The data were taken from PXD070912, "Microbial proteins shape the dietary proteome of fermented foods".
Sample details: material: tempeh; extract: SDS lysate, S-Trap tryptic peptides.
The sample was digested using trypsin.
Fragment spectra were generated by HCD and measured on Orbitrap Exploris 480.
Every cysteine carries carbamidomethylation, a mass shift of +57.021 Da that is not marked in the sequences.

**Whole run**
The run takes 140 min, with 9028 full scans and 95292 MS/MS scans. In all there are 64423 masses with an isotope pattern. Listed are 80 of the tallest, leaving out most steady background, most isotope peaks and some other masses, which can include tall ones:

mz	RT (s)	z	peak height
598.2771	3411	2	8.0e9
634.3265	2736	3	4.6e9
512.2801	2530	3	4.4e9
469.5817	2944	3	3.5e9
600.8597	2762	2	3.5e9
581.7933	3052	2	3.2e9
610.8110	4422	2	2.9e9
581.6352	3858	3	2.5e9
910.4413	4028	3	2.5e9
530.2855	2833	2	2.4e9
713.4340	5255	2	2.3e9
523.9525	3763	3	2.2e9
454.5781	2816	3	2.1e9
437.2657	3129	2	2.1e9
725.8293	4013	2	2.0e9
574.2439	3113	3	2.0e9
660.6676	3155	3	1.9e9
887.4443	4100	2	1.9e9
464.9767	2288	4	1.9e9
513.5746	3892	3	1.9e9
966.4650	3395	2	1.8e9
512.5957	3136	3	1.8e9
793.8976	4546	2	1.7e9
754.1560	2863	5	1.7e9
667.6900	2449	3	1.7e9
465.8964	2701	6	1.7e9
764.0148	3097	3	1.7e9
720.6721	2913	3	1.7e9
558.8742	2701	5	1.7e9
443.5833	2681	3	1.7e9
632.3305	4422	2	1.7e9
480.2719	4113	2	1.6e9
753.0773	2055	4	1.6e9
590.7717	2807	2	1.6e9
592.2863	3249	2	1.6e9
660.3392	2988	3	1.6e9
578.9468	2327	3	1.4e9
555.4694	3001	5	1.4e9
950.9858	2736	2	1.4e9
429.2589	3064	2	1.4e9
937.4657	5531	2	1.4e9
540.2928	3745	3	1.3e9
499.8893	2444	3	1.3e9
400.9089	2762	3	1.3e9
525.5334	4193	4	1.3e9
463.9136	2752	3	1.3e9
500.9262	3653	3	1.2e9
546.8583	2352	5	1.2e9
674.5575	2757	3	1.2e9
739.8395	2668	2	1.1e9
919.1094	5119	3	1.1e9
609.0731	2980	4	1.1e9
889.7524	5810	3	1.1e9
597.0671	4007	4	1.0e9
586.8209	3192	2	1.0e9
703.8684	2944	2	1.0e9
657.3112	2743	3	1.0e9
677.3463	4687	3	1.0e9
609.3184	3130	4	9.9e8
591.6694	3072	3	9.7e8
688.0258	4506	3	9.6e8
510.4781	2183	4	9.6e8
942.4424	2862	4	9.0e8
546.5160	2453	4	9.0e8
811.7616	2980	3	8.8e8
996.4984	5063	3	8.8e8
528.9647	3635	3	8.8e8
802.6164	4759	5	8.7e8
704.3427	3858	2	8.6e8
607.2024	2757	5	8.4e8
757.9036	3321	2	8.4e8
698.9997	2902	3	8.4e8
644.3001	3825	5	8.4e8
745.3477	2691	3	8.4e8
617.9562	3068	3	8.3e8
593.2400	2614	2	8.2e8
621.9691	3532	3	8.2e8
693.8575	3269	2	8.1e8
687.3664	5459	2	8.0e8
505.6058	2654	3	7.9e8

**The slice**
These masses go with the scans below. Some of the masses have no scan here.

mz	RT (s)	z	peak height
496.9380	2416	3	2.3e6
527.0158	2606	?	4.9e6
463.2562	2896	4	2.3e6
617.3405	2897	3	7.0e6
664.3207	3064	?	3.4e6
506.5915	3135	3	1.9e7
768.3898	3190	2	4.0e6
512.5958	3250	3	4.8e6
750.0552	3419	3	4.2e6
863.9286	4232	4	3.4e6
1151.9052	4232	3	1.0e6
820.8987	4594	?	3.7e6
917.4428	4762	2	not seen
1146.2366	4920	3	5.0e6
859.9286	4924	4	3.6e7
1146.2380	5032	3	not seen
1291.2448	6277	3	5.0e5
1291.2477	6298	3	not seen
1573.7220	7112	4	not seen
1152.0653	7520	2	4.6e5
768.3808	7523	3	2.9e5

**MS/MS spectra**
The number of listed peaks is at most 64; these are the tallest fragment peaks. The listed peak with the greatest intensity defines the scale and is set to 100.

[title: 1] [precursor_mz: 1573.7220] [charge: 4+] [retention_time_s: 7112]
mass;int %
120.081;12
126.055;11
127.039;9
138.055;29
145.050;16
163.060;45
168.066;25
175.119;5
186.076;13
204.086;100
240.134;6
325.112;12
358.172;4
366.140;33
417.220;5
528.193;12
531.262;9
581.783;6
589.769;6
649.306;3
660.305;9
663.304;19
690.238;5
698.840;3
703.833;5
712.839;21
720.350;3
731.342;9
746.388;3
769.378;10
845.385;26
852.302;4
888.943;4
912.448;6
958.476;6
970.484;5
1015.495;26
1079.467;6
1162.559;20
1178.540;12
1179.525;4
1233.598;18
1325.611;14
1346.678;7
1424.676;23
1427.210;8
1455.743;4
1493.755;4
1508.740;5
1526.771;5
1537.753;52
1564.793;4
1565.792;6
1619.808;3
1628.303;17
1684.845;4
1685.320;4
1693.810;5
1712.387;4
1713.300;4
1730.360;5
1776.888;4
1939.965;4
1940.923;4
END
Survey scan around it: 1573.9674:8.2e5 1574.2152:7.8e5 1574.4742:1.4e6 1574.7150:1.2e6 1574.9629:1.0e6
Peak assignments: -
Peptide call: no confident match

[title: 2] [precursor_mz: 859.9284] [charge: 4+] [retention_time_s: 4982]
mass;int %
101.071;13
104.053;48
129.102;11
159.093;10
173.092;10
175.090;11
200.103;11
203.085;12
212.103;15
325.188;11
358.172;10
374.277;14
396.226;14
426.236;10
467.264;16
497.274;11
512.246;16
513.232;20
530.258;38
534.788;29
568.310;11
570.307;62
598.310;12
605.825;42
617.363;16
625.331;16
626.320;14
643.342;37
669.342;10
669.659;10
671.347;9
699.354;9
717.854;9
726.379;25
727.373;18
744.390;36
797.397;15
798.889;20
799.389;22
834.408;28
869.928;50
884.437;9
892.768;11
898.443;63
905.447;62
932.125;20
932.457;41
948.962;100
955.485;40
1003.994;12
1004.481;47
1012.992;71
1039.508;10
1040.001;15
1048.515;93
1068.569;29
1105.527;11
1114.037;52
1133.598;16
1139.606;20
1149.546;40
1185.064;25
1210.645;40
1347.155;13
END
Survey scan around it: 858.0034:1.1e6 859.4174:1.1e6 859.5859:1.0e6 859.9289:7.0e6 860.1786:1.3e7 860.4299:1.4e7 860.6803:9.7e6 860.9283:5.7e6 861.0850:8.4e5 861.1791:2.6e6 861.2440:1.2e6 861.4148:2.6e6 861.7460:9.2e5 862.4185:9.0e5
Peak assignments: 101.071 (immonium Q), 104.053 (immonium M), 129.102 (y(1)-H2O), 173.092 (b(2)), 175.090 (internal AM-CO), 200.103 (internal AQ), 203.085 (internal AM), 212.103 (b(3)-H2O), 325.188 (internal PGGL), 358.172 (internal GSNV), 374.277 (y(3)), 396.226 (internal PGGLA), 467.264 (internal PGGLAA), 512.246 (b(6)-H2O), 513.232 (b(6)-NH3), 530.258 (b(6)), 617.363 (y(5)), 625.331 (b(7)-H2O), 626.320 (b(7)-NH3), 643.342 (b(7)), 726.379 (b(8)-H2O), 744.390 (b(8)), 798.889 (y(13)++), 799.389 (y(13)++ isotope), 834.408 (y(14)++), 869.928 (y(15)++), 898.443 (y(26)+++), 905.447 (y(16)++), 932.125 (y(27)+++), 932.457 (y(27)+++ isotope), 948.962 (y(17)++), 955.485 (b(11)), 1003.994 (y(18)-H2O++), 1004.481 (y(18)-NH3++), 1012.992 (y(18)++), 1039.508 (y(19)-H2O++), 1040.001 (y(19)-NH3++), 1048.515 (y(19)++), 1068.569 (b(12)), 1105.527 (y(20)-NH3++), 1114.037 (y(20)++), 1133.598 (y(9)), 1139.606 (b(13)), 1149.546 (y(21)++), 1185.064 (y(22)++), 1210.645 (b(14)), 1347.155 (y(26)++)
Peptide call: ATGSNVITPGGLAAMAQSAAAYNADCKLDQDKVK - almost certain

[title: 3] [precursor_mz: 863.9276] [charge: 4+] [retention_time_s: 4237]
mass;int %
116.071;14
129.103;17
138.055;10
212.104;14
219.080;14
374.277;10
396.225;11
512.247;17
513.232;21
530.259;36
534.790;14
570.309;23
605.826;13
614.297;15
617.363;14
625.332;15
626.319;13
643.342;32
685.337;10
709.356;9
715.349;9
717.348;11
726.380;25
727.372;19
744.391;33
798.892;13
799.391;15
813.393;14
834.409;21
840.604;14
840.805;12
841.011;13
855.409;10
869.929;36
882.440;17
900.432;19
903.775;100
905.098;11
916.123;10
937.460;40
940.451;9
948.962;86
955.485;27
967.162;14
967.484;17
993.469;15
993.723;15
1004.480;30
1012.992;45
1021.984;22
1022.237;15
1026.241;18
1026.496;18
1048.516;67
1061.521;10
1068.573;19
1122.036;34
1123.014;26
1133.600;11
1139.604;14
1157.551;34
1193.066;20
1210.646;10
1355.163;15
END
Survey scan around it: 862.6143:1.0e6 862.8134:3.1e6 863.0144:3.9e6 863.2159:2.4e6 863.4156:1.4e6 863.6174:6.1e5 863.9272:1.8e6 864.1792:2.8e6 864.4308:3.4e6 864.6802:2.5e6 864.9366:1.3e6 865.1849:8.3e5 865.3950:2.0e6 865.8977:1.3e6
Relative to scan 2, the neutral mass is about 16.00 Da heavier. The peaks in common include scan 2's y(5), y(9), y(13)++, y(14)++, y(15)++, y(17)++, y(18)++ and y(19)++. Shifted by that mass, divided by the ion's charge: scan 2's y(20)++ to 1122.036, y(21)++ to 1157.551, y(22)++ to 1193.066, y(26)++ to 1355.163, y(26)+++ to 903.775.
Peak assignments: 129.103 (y(1)-H2O), 212.104 (b(3)-H2O), 219.080 (internal AM(ox)), 374.277 (y(3)), 396.225 (internal PGGLA), 512.247 (b(6)-H2O), 513.232 (b(6)-NH3), 530.259 (b(6)), 617.363 (y(5)), 625.332 (b(7)-H2O), 626.319 (b(7)-NH3), 643.342 (b(7)), 726.380 (b(8)-H2O), 727.372 (b(8)-NH3), 744.391 (b(8)), 798.892 (y(13)++), 799.391 (y(13)++ isotope), 834.409 (y(14)++), 869.929 (y(15)++), 903.775 (y(26)+++), 937.460 (y(27)+++), 940.451 (y(17)-NH3++), 948.962 (y(17)++), 955.485 (b(11)), 1004.480 (y(18)-NH3++), 1012.992 (y(18)++), 1048.516 (y(19)++), 1068.573 (b(12)), 1122.036 (y(20)++), 1133.600 (y(9)), 1139.604 (b(13)), 1157.551 (y(21)++), 1193.066 (y(22)++), 1210.646 (b(14)), 1355.163 (y(26)++)
Peptide call: ATGSNVITPGGLAAM(ox)AQSAAAYNADCKLDQDKVK - almost certain

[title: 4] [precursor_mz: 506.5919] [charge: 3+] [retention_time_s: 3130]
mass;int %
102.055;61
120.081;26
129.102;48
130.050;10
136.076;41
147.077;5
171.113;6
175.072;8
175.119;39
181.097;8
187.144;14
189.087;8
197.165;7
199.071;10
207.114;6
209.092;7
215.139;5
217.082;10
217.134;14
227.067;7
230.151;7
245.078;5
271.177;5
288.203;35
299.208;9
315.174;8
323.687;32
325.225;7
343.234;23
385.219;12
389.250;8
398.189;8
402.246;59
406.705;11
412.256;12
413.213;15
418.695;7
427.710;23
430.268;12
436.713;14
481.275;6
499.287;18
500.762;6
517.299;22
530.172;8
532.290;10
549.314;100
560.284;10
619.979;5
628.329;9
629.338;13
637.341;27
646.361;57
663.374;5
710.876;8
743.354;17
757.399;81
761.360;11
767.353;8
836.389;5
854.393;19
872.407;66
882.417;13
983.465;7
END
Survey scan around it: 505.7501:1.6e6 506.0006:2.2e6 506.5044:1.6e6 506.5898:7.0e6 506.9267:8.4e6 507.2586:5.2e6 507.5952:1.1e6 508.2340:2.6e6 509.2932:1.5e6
Peak assignments: 102.055 (immonium E), 120.081 (immonium F), 147.077 (internal SS-CO), 175.072 (internal SS), 175.119 (y(1)), 181.097 (internal E(-h2o)P-CO), 187.144 (internal TI-CO), 189.087 (internal SE-CO), 199.071 (internal DE(-h2o)-CO), 209.092 (internal E(-h2o)P), 215.139 (internal TI), 217.082 (internal SE), 227.067 (internal DE(-h2o)), 230.151 (b(2)), 245.078 (internal ED), 271.177 (y(2)-NH3), 288.203 (y(2)), 315.174 (y(5)-NH3++), 323.687 (y(5)++), 325.225 (b(3)-H2O), 343.234 (b(3)), 385.219 (y(3)-NH3), 402.246 (y(3)), 412.256 (b(4)-H2O), 427.710 (y(7)-H2O++), 430.268 (b(4)), 436.713 (y(7)++), 499.287 (b(5)-H2O), 517.299 (b(5)), 532.290 (y(4)-NH3), 549.314 (y(4)), 628.329 (b(6)-H2O), 629.338 (y(5)-NH3), 646.361 (y(5)), 743.354 (b(7)-H2O), 757.399 (y(6)), 854.393 (b(8)-H2O), 872.407 (b(8)), 983.465 (y(8)-H2O)
Peptide call: KTISSEDE(-h2o)PFNLR - about even; KTISSED(-h2o)EPFNLR - less likely; KTISSE(-h2o)DEPFNLR - less likely; KTISS(-h2o)EDEPFNLR - less likely
The fragments leave the site open.

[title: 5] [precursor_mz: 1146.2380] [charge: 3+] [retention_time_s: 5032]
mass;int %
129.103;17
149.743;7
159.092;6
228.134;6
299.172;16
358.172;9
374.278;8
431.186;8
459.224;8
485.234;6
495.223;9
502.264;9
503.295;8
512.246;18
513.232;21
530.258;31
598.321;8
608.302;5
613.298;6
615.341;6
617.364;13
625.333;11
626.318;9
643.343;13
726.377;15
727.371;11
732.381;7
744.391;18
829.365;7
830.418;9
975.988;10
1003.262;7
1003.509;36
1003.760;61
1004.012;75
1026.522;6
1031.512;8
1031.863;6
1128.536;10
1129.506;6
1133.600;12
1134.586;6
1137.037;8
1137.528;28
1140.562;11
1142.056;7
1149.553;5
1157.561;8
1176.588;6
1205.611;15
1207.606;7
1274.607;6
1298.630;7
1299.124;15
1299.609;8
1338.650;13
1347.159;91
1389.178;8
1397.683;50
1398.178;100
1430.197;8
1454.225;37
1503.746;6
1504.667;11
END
Same neutral mass as scan 2, at another charge. Shared peaks include that scan's b(6), b(7), b(8), y(3), y(5), y(9), y(21)++ and y(26)++.
Peak assignments: 129.103 (y(1)-H2O), 228.134 (internal GGL), 299.172 (internal GGLA), 358.172 (internal GSNV), 374.278 (y(3)), 431.186 (b(5)), 502.264 (a(6)), 512.246 (b(6)-H2O), 513.232 (b(6)-NH3), 530.258 (b(6)), 617.364 (y(5)), 625.333 (b(7)-H2O), 626.318 (b(7)-NH3), 643.343 (b(7)), 726.377 (b(8)-H2O), 727.371 (b(8)-NH3), 744.391 (b(8)), 1133.600 (y(9)), 1140.562 (precursor-NH3+++), 1149.553 (y(21)++), 1298.630 (y(25)++), 1299.124 (y(25)++ isotope), 1338.650 (y(26)-NH3++), 1347.159 (y(26)++), 1389.178 (y(27)-NH3++), 1397.683 (y(27)++), 1398.178 (y(27)++ isotope), 1454.225 (y(28)++), 1503.746 (y(29)++)
Peptide call: ATGSNVITPGGLAAMAQSAAAYNADCKLDQDKVK - highly likely

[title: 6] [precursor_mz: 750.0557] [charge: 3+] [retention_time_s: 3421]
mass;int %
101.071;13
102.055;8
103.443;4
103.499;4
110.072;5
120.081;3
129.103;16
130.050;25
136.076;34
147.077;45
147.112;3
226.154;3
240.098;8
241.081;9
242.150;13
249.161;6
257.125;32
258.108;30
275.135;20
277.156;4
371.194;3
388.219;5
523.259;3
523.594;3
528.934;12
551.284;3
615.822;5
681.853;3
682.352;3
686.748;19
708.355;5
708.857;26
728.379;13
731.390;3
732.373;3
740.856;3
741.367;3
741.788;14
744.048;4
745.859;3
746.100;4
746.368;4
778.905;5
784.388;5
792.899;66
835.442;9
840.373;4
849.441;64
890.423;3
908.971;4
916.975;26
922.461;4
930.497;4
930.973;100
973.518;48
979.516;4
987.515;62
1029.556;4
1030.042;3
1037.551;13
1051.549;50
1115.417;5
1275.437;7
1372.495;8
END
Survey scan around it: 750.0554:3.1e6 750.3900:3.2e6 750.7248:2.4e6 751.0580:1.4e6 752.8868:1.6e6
Peak assignments: 101.071 (immonium Q), 102.055 (immonium E), 130.050 (y(1)-NH3), 136.076 (immonium Y), 147.077 (y(1)), 242.150 (internal IQ), 249.161 (internal IY-CO), 257.125 (y(2)-H2O), 258.108 (y(2)-NH3), 275.135 (y(2)), 277.156 (internal IY), 371.194 (y(3)-NH3), 388.219 (y(3)), 551.284 (y(4)), 615.822 (b(11)++), 728.379 (b(13)++), 744.048 (precursor-H2O+++), 784.388 (b(14)-NH3++), 792.899 (b(14)++), 849.441 (b(15)++), 922.461 (b(16)-NH3++), 930.973 (b(16)++), 987.515 (b(17)++), 1051.549 (b(18)++)
Peptide call: NALRRPSYTNGPQEIYIQQ - highly likely

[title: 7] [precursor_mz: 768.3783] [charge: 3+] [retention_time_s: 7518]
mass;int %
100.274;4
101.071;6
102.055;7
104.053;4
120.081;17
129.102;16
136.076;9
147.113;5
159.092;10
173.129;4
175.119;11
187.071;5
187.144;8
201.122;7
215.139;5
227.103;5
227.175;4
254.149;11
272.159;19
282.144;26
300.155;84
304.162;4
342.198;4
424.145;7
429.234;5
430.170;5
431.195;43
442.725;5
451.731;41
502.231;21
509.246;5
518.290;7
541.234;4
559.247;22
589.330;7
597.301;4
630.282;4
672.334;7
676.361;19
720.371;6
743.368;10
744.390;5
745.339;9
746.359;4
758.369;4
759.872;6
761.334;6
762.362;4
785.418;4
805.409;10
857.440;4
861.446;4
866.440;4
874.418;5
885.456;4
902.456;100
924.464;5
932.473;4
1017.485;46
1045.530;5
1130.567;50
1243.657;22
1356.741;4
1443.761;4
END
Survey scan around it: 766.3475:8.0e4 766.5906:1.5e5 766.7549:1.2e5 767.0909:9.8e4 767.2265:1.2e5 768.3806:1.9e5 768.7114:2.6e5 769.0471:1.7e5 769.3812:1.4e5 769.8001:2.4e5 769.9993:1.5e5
Peak assignments: 102.055 (immonium E), 104.053 (immonium M), 159.092 (immonium W), 173.129 (internal SL-CO), 175.119 (y(1)), 187.071 (b(2)), 187.144 (internal TI-CO), 201.122 (internal SL), 215.139 (internal TI), 227.103 (internal PE), 227.175 (internal LI), 272.159 (a(3)), 282.144 (b(3)-H2O), 300.155 (b(3)), 304.162 (y(2)), 429.234 (internal DSLI), 430.170 (internal AGWD), 431.195 (b(4)), 442.725 (y(8)-H2O++), 451.731 (y(8)++), 502.231 (b(5)), 509.246 (y(9)++), 518.290 (y(4)), 589.330 (y(5)), 676.361 (y(6)), 745.339 (b(7)), 805.409 (y(7)), 902.456 (y(8)), 1017.485 (y(9)), 1130.567 (y(10)), 1243.657 (y(11)), 1356.741 (y(12)), 1443.761 (y(13))
Peptide call: (ac)-GSLMAGWDSLILDPESATIER - almost certain

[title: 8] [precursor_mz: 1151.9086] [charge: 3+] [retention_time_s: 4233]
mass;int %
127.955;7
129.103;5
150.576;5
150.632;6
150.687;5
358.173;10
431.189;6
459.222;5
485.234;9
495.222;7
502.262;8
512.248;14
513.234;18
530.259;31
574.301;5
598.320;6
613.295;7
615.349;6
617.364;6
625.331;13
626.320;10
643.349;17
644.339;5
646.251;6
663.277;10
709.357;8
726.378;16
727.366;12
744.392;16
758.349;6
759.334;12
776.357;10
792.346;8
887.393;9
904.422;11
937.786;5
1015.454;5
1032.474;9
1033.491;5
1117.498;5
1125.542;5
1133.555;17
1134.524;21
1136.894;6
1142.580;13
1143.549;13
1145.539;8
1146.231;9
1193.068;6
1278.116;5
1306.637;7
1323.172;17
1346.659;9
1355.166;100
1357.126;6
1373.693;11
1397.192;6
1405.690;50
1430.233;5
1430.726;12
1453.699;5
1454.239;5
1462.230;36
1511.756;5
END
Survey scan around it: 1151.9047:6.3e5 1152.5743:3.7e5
Peak assignments: 129.103 (y(1)-H2O), 358.173 (internal GSNV), 431.189 (b(5)), 502.262 (a(6)), 512.248 (b(6)-H2O), 513.234 (b(6)-NH3), 530.259 (b(6)), 615.349 (a(7)), 617.364 (y(5)), 625.331 (b(7)-H2O), 626.320 (b(7)-NH3), 643.349 (b(7)), 726.378 (b(8)-H2O), 727.366 (b(8)-NH3), 744.392 (b(8)), 1193.068 (y(22)++), 1278.116 (y(24)++), 1306.637 (y(25)++), 1346.659 (y(26)-NH3++), 1355.166 (y(26)++), 1405.690 (y(27)++), 1430.233 (y(28)-CH4SO++), 1430.726 (y(28)-CH4SO++ isotope), 1453.699 (y(28)-NH3++), 1462.230 (y(28)++), 1511.756 (y(29)++)
Peptide call: ATGSNVITPGGLAAM(ox)AQSAAAYNADCKLDQDKVK at M+1 - about even

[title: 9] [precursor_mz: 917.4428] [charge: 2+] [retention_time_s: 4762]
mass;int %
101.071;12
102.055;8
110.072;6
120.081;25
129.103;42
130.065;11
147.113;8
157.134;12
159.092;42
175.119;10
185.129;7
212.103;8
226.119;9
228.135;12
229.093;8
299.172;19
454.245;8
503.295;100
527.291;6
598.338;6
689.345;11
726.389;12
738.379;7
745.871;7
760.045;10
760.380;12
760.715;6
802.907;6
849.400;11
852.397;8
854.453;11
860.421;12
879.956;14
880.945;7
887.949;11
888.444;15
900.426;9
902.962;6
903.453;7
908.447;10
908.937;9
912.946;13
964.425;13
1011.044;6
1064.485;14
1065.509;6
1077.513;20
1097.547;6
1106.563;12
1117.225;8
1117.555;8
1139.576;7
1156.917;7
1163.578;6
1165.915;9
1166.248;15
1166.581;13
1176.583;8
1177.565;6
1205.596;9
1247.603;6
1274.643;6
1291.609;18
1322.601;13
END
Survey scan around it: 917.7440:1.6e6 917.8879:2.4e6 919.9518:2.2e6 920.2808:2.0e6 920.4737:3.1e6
Peak assignments: 101.071 (immonium Q), 129.103 (y(1)-H2O), 147.113 (y(1)), 157.134 (a(2)), 185.129 (b(2)), 849.400 (y(7)), 908.447 (precursor-H2O++), 908.937 (precursor-NH3++), 964.425 (y(8)), 1077.513 (y(9)), 1176.583 (y(10)), 1291.609 (y(11))
Peptide call: AISDGVDVLDCPVQMSK - highly likely

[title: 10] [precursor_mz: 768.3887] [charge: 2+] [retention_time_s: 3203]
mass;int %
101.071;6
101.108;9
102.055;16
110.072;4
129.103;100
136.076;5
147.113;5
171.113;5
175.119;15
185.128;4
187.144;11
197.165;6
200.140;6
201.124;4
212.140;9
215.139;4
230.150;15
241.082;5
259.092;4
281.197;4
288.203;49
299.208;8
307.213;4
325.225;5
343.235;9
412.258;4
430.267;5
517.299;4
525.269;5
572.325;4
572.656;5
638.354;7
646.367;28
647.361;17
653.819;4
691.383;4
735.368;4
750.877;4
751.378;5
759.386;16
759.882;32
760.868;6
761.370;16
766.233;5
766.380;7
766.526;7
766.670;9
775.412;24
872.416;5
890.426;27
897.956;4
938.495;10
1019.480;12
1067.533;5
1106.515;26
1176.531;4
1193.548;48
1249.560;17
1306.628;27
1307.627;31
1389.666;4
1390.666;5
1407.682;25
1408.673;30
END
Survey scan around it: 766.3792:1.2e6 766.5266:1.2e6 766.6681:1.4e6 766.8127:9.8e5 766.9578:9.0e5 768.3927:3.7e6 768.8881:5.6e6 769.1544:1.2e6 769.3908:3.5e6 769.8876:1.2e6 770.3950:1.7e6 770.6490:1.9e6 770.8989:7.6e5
Peak assignments: 101.108 (a(1)), 102.055 (immonium E), 175.119 (y(1)), 187.144 (internal TI-CO), 201.124 (internal IS), 212.140 (b(2)-H2O), 215.139 (internal TI), 230.150 (b(2)), 288.203 (y(2)), 325.225 (b(3)-H2O), 343.235 (b(3)), 412.258 (b(4)-H2O), 430.267 (b(4)), 517.299 (b(5)), 646.367 (y(5)), 653.819 (y(11)++), 759.386 (precursor-H2O++), 759.882 (precursor-NH3++), 761.370 (b(7)), 775.412 (y(6)), 1019.480 (y(8)), 1106.515 (y(9)), 1193.548 (y(10)), 1306.628 (y(11)), 1307.627 (y(11) isotope), 1389.666 (y(12)-H2O), 1390.666 (y(12)-H2O isotope), 1407.682 (y(12))
Peptide call: KTISSEDEPFNLR - almost certain

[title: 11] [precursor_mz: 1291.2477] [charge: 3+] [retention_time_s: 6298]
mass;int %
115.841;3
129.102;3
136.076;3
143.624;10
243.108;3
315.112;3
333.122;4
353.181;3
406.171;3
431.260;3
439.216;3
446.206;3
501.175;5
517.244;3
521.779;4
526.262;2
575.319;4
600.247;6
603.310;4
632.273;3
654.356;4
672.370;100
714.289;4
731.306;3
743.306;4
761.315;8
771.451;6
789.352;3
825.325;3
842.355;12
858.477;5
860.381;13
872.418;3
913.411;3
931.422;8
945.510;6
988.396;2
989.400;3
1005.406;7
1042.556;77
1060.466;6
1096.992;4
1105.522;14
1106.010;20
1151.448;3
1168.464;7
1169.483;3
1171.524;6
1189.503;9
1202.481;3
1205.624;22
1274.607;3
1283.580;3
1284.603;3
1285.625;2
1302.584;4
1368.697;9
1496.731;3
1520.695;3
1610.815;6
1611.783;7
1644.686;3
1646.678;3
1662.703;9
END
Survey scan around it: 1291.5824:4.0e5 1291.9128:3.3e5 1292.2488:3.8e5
Peak assignments: 129.102 (y(1)-H2O), 136.076 (immonium Y), 243.108 (internal NQ), 315.112 (b(3)-H2O), 333.122 (b(3)), 406.171 (internal NQY), 431.260 (y(4)), 446.206 (b(4)), 501.175 (internal PCEN), 517.244 (b(5)), 521.779 (y(11)++), 526.262 (internal PGSGNL), 575.319 (y(6)), 600.247 (internal PCENV), 603.310 (y(12)++), 632.273 (b(6)), 654.356 (y(7)-H2O), 672.370 (y(7)), 714.289 (internal PCENVN), 743.306 (b(7)-H2O), 761.315 (b(7)), 771.451 (y(8)), 842.355 (b(8)-H2O), 858.477 (y(9)), 860.381 (b(8)), 913.411 (b(9)-H2O), 931.422 (b(9)), 945.510 (y(10)), 1042.556 (y(11)), 1060.466 (b(10)), 1096.992 (y(20)-NH3++), 1105.522 (y(20)++), 1189.503 (b(11)), 1205.624 (y(12)), 1284.603 (b(12)-H2O), 1302.584 (b(12)), 1368.697 (y(13)), 1496.731 (y(14)), 1644.686 (b(15)-H2O), 1662.703 (b(15))
Peptide call: ATCLADEVAEEIDNMPCENVNQYYPSSVPGSGNLK - almost certain

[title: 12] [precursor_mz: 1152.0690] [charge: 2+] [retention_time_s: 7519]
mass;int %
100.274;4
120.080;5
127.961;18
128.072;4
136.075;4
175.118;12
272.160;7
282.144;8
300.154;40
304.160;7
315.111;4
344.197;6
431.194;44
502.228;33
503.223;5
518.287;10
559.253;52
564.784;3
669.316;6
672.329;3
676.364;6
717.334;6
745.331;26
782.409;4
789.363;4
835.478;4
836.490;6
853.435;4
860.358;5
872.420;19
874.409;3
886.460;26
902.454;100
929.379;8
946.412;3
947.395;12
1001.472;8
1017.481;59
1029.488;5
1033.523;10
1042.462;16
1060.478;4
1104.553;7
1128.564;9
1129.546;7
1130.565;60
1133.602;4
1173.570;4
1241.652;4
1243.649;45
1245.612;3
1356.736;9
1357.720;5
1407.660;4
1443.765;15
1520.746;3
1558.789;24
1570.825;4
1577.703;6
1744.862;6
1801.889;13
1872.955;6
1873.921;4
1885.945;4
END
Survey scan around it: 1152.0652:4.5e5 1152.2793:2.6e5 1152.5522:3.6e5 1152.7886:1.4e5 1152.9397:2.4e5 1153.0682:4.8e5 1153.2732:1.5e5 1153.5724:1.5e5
The same neutral mass as scan 7, at another charge and at about the same time. The peaks in common include that scan's y(4), y(6), y(8), y(9), y(10), y(11), y(12) and y(13).
Peak assignments: 175.118 (y(1)), 272.160 (a(3)), 282.144 (b(3)-H2O), 300.154 (b(3)), 304.160 (y(2)), 431.194 (b(4)), 502.228 (b(5)), 518.287 (y(4)), 559.253 (b(6)), 676.364 (y(6)), 717.334 (a(7)), 745.331 (b(7)), 860.358 (b(8)), 902.454 (y(8)), 929.379 (b(9)-H2O), 947.395 (b(9)), 1017.481 (y(9)), 1042.462 (b(10)-H2O), 1060.478 (b(10)), 1130.565 (y(10)), 1243.649 (y(11)), 1356.736 (y(12)), 1443.765 (y(13)), 1558.789 (y(14)), 1744.862 (y(15)), 1801.889 (y(16))
Peptide call: (ac)-GSLMAGWDSLILDPESATIER - almost certain

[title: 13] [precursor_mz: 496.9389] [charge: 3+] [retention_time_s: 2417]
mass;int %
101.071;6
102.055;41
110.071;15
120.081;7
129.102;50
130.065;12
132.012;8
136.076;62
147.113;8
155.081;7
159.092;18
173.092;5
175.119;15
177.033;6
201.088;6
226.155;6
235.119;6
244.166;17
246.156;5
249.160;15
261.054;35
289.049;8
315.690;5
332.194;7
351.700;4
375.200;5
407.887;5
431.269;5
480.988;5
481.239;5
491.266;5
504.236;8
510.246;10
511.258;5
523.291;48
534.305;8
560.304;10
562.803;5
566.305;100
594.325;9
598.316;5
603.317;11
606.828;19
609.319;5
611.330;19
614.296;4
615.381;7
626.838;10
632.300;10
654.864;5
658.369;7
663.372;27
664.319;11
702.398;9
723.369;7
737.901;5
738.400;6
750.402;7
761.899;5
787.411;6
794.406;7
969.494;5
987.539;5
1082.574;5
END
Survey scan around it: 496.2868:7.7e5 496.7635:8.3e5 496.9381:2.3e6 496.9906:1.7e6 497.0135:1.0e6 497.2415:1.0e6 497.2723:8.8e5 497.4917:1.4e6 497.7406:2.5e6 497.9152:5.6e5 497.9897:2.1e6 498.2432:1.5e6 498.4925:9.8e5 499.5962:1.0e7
Peak assignments: 101.071 (immonium Q), 102.055 (immonium E), 129.102 (y(1)-H2O), 136.076 (immonium Y), 147.113 (y(1)), 159.092 (immonium W), 226.155 (y(2)-H2O), 244.166 (y(2)), 249.160 (a(2)), 351.700 (y(6)++), 491.266 (precursor-NH3+++), 598.316 (y(10)-NH3++), 606.828 (y(10)++), 658.369 (b(5)), 663.372 (y(11)++), 702.398 (y(6)), 787.411 (b(6))
Peptide call: YLRPQESGWKPK - almost certain

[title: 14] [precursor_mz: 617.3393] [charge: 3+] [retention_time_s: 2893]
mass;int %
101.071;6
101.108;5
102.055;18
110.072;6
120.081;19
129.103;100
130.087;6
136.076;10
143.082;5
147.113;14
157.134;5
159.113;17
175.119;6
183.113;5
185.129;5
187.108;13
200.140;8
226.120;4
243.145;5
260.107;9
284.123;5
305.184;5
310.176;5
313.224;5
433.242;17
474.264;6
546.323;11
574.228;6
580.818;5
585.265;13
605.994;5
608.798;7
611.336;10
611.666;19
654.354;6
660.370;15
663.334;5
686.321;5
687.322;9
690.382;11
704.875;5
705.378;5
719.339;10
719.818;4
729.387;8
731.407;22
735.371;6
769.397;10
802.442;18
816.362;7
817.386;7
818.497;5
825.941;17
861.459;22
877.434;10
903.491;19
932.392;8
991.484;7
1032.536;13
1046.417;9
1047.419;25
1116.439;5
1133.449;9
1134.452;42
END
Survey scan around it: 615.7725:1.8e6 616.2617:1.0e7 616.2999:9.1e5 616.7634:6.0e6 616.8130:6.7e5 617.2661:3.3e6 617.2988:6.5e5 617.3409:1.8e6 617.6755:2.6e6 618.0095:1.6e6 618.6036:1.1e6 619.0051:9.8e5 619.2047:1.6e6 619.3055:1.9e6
Peak assignments: 101.108 (a(1)), 102.055 (immonium E), 120.081 (immonium F), 129.103 (y(1)-H2O), 130.087 (y(1)-NH3), 143.082 (internal AA), 147.113 (y(1)), 157.134 (internal AI-CO), 183.113 (b(2)-NH3), 185.129 (internal AI), 200.140 (b(2)), 305.184 (y(3)), 313.224 (b(3)), 433.242 (y(5)), 474.264 (b(8)++), 546.323 (y(6)), 580.818 (y(12)++), 611.336 (precursor-H2O+++), 611.666 (precursor-NH3+++), 654.354 (y(13)++), 660.370 (y(7)), 690.382 (b(6)), 704.875 (y(14)++), 705.378 (y(14)++ isotope), 729.387 (b(14)-NH3++), 731.407 (y(8)), 769.397 (y(15)++), 802.442 (y(9)), 825.941 (y(16)++), 861.459 (y(17)++), 903.491 (y(10)), 1032.536 (y(11))
Peptide call: KAIETFKETAANIGASAK - almost certain

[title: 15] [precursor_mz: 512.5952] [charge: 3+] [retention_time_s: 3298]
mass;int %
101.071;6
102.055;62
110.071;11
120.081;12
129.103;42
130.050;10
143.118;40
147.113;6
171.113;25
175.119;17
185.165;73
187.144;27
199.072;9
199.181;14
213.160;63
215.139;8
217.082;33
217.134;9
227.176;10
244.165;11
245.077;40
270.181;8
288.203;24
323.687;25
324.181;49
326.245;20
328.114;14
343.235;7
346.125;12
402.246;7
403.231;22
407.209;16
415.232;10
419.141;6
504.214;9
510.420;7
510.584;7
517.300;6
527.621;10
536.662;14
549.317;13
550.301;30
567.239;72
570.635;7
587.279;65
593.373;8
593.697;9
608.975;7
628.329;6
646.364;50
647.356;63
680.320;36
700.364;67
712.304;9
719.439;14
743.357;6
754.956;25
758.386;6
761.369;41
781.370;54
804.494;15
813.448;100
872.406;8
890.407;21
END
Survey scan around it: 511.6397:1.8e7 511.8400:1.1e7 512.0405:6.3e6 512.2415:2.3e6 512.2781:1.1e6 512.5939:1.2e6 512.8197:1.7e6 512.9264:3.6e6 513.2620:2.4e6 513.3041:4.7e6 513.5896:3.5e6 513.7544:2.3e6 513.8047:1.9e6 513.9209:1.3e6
The same neutral mass as scan 10, in a different charge state, but 2 min later. Shared peaks include scan 10's b(3), b(5), b(7), y(1), y(2) and y(5).
Peak assignments: 102.055 (immonium E), 120.081 (immonium F), 175.119 (y(1)), 288.203 (y(2)), 323.687 (y(5)++), 343.235 (b(3)), 402.246 (y(3)), 517.300 (b(5)), 549.317 (y(4)), 628.329 (b(6)-H2O), 646.364 (y(5)), 743.357 (b(7)-H2O), 758.386 (y(6)-NH3), 761.369 (b(7)), 872.406 (b(8)-H2O), 890.407 (b(8))
Peptide call: KTISSEDEPFNLR - almost certain
Another precursor seems to contribute: VIILGDGNPK/2 at m/z 513.30, with 147.113 (y(1)), 213.160 (b(2)), 244.165 (y(2)), 326.245 (b(3)), 415.232 (y(4)), 587.279 (y(6)), 700.364 (y(7)), 813.448 (y(8))

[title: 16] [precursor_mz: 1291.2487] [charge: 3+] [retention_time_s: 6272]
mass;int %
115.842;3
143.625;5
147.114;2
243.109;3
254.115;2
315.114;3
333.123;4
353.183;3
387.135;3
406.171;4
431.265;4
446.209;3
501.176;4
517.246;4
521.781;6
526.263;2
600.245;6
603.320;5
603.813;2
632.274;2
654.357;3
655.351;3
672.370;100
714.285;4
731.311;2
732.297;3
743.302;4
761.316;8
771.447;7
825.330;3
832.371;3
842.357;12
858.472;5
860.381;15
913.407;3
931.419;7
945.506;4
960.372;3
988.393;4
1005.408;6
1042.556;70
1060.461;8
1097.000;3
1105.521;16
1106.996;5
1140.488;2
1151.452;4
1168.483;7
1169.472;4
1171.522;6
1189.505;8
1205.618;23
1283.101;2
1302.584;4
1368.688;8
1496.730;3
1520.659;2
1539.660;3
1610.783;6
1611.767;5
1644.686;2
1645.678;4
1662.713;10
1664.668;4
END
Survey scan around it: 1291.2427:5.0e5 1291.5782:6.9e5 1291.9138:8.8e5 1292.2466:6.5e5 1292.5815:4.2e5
The same precursor as scan 11 and at about the same time. Shared peaks include that scan's y(10), y(11), y(11)++, y(12), y(12)++, y(13), y(14) and y(20)++.
Peak assignments: 147.114 (y(1)), 243.109 (internal NQ), 315.114 (b(3)-H2O), 333.123 (b(3)), 387.135 (internal PCE), 406.171 (internal NQY), 431.265 (y(4)), 446.209 (b(4)), 501.176 (internal PCEN), 517.246 (b(5)), 521.781 (y(11)++), 526.263 (internal PGSGNL), 600.245 (internal PCENV), 603.320 (y(12)++), 632.274 (b(6)), 654.357 (y(7)-H2O), 655.351 (y(7)-NH3), 672.370 (y(7)), 743.302 (b(7)-H2O), 761.316 (b(7)), 771.447 (y(8)), 858.472 (y(9)), 860.381 (b(8)), 913.407 (b(9)-H2O), 931.419 (b(9)), 945.506 (y(10)), 1042.556 (y(11)), 1060.461 (b(10)), 1097.000 (y(20)-NH3++), 1105.521 (y(20)++), 1189.505 (b(11)), 1205.618 (y(12)), 1302.584 (b(12)), 1368.688 (y(13)), 1496.730 (y(14)), 1610.783 (y(15)), 1644.686 (b(15)-H2O), 1645.678 (b(15)-NH3), 1662.713 (b(15))
Peptide call: ATCLADEVAEEIDNMPCENVNQYYPSSVPGSGNLK - almost certain

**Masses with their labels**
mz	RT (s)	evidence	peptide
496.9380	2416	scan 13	YLRPQESGWKPK
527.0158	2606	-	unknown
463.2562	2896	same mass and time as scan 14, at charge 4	KAIETFKETAANIGASAK
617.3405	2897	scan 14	KAIETFKETAANIGASAK
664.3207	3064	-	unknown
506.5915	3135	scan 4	KTISSEDE(-h2o)PFNLR (site uncertain)
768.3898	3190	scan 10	KTISSEDEPFNLR
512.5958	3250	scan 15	KTISSEDEPFNLR
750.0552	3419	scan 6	NALRRPSYTNGPQEIYIQQ
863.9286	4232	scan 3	ATGSNVITPGGLAAM(ox)AQSAAAYNADCKLDQDKVK
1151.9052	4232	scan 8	ATGSNVITPGGLAAM(ox)AQSAAAYNADCKLDQDKVK at M+1 (uncertain)
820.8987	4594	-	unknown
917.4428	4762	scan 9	AISDGVDVLDCPVQMSK
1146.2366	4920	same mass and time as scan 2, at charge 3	ATGSNVITPGGLAAMAQSAAAYNADCKLDQDKVK
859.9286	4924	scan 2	ATGSNVITPGGLAAMAQSAAAYNADCKLDQDKVK
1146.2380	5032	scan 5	ATGSNVITPGGLAAMAQSAAAYNADCKLDQDKVK
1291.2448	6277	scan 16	ATCLADEVAEEIDNMPCENVNQYYPSSVPGSGNLK
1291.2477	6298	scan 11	ATCLADEVAEEIDNMPCENVNQYYPSSVPGSGNLK
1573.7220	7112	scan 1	unknown
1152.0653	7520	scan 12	(ac)-GSLMAGWDSLILDPESATIER
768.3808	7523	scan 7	(ac)-GSLMAGWDSLILDPESATIER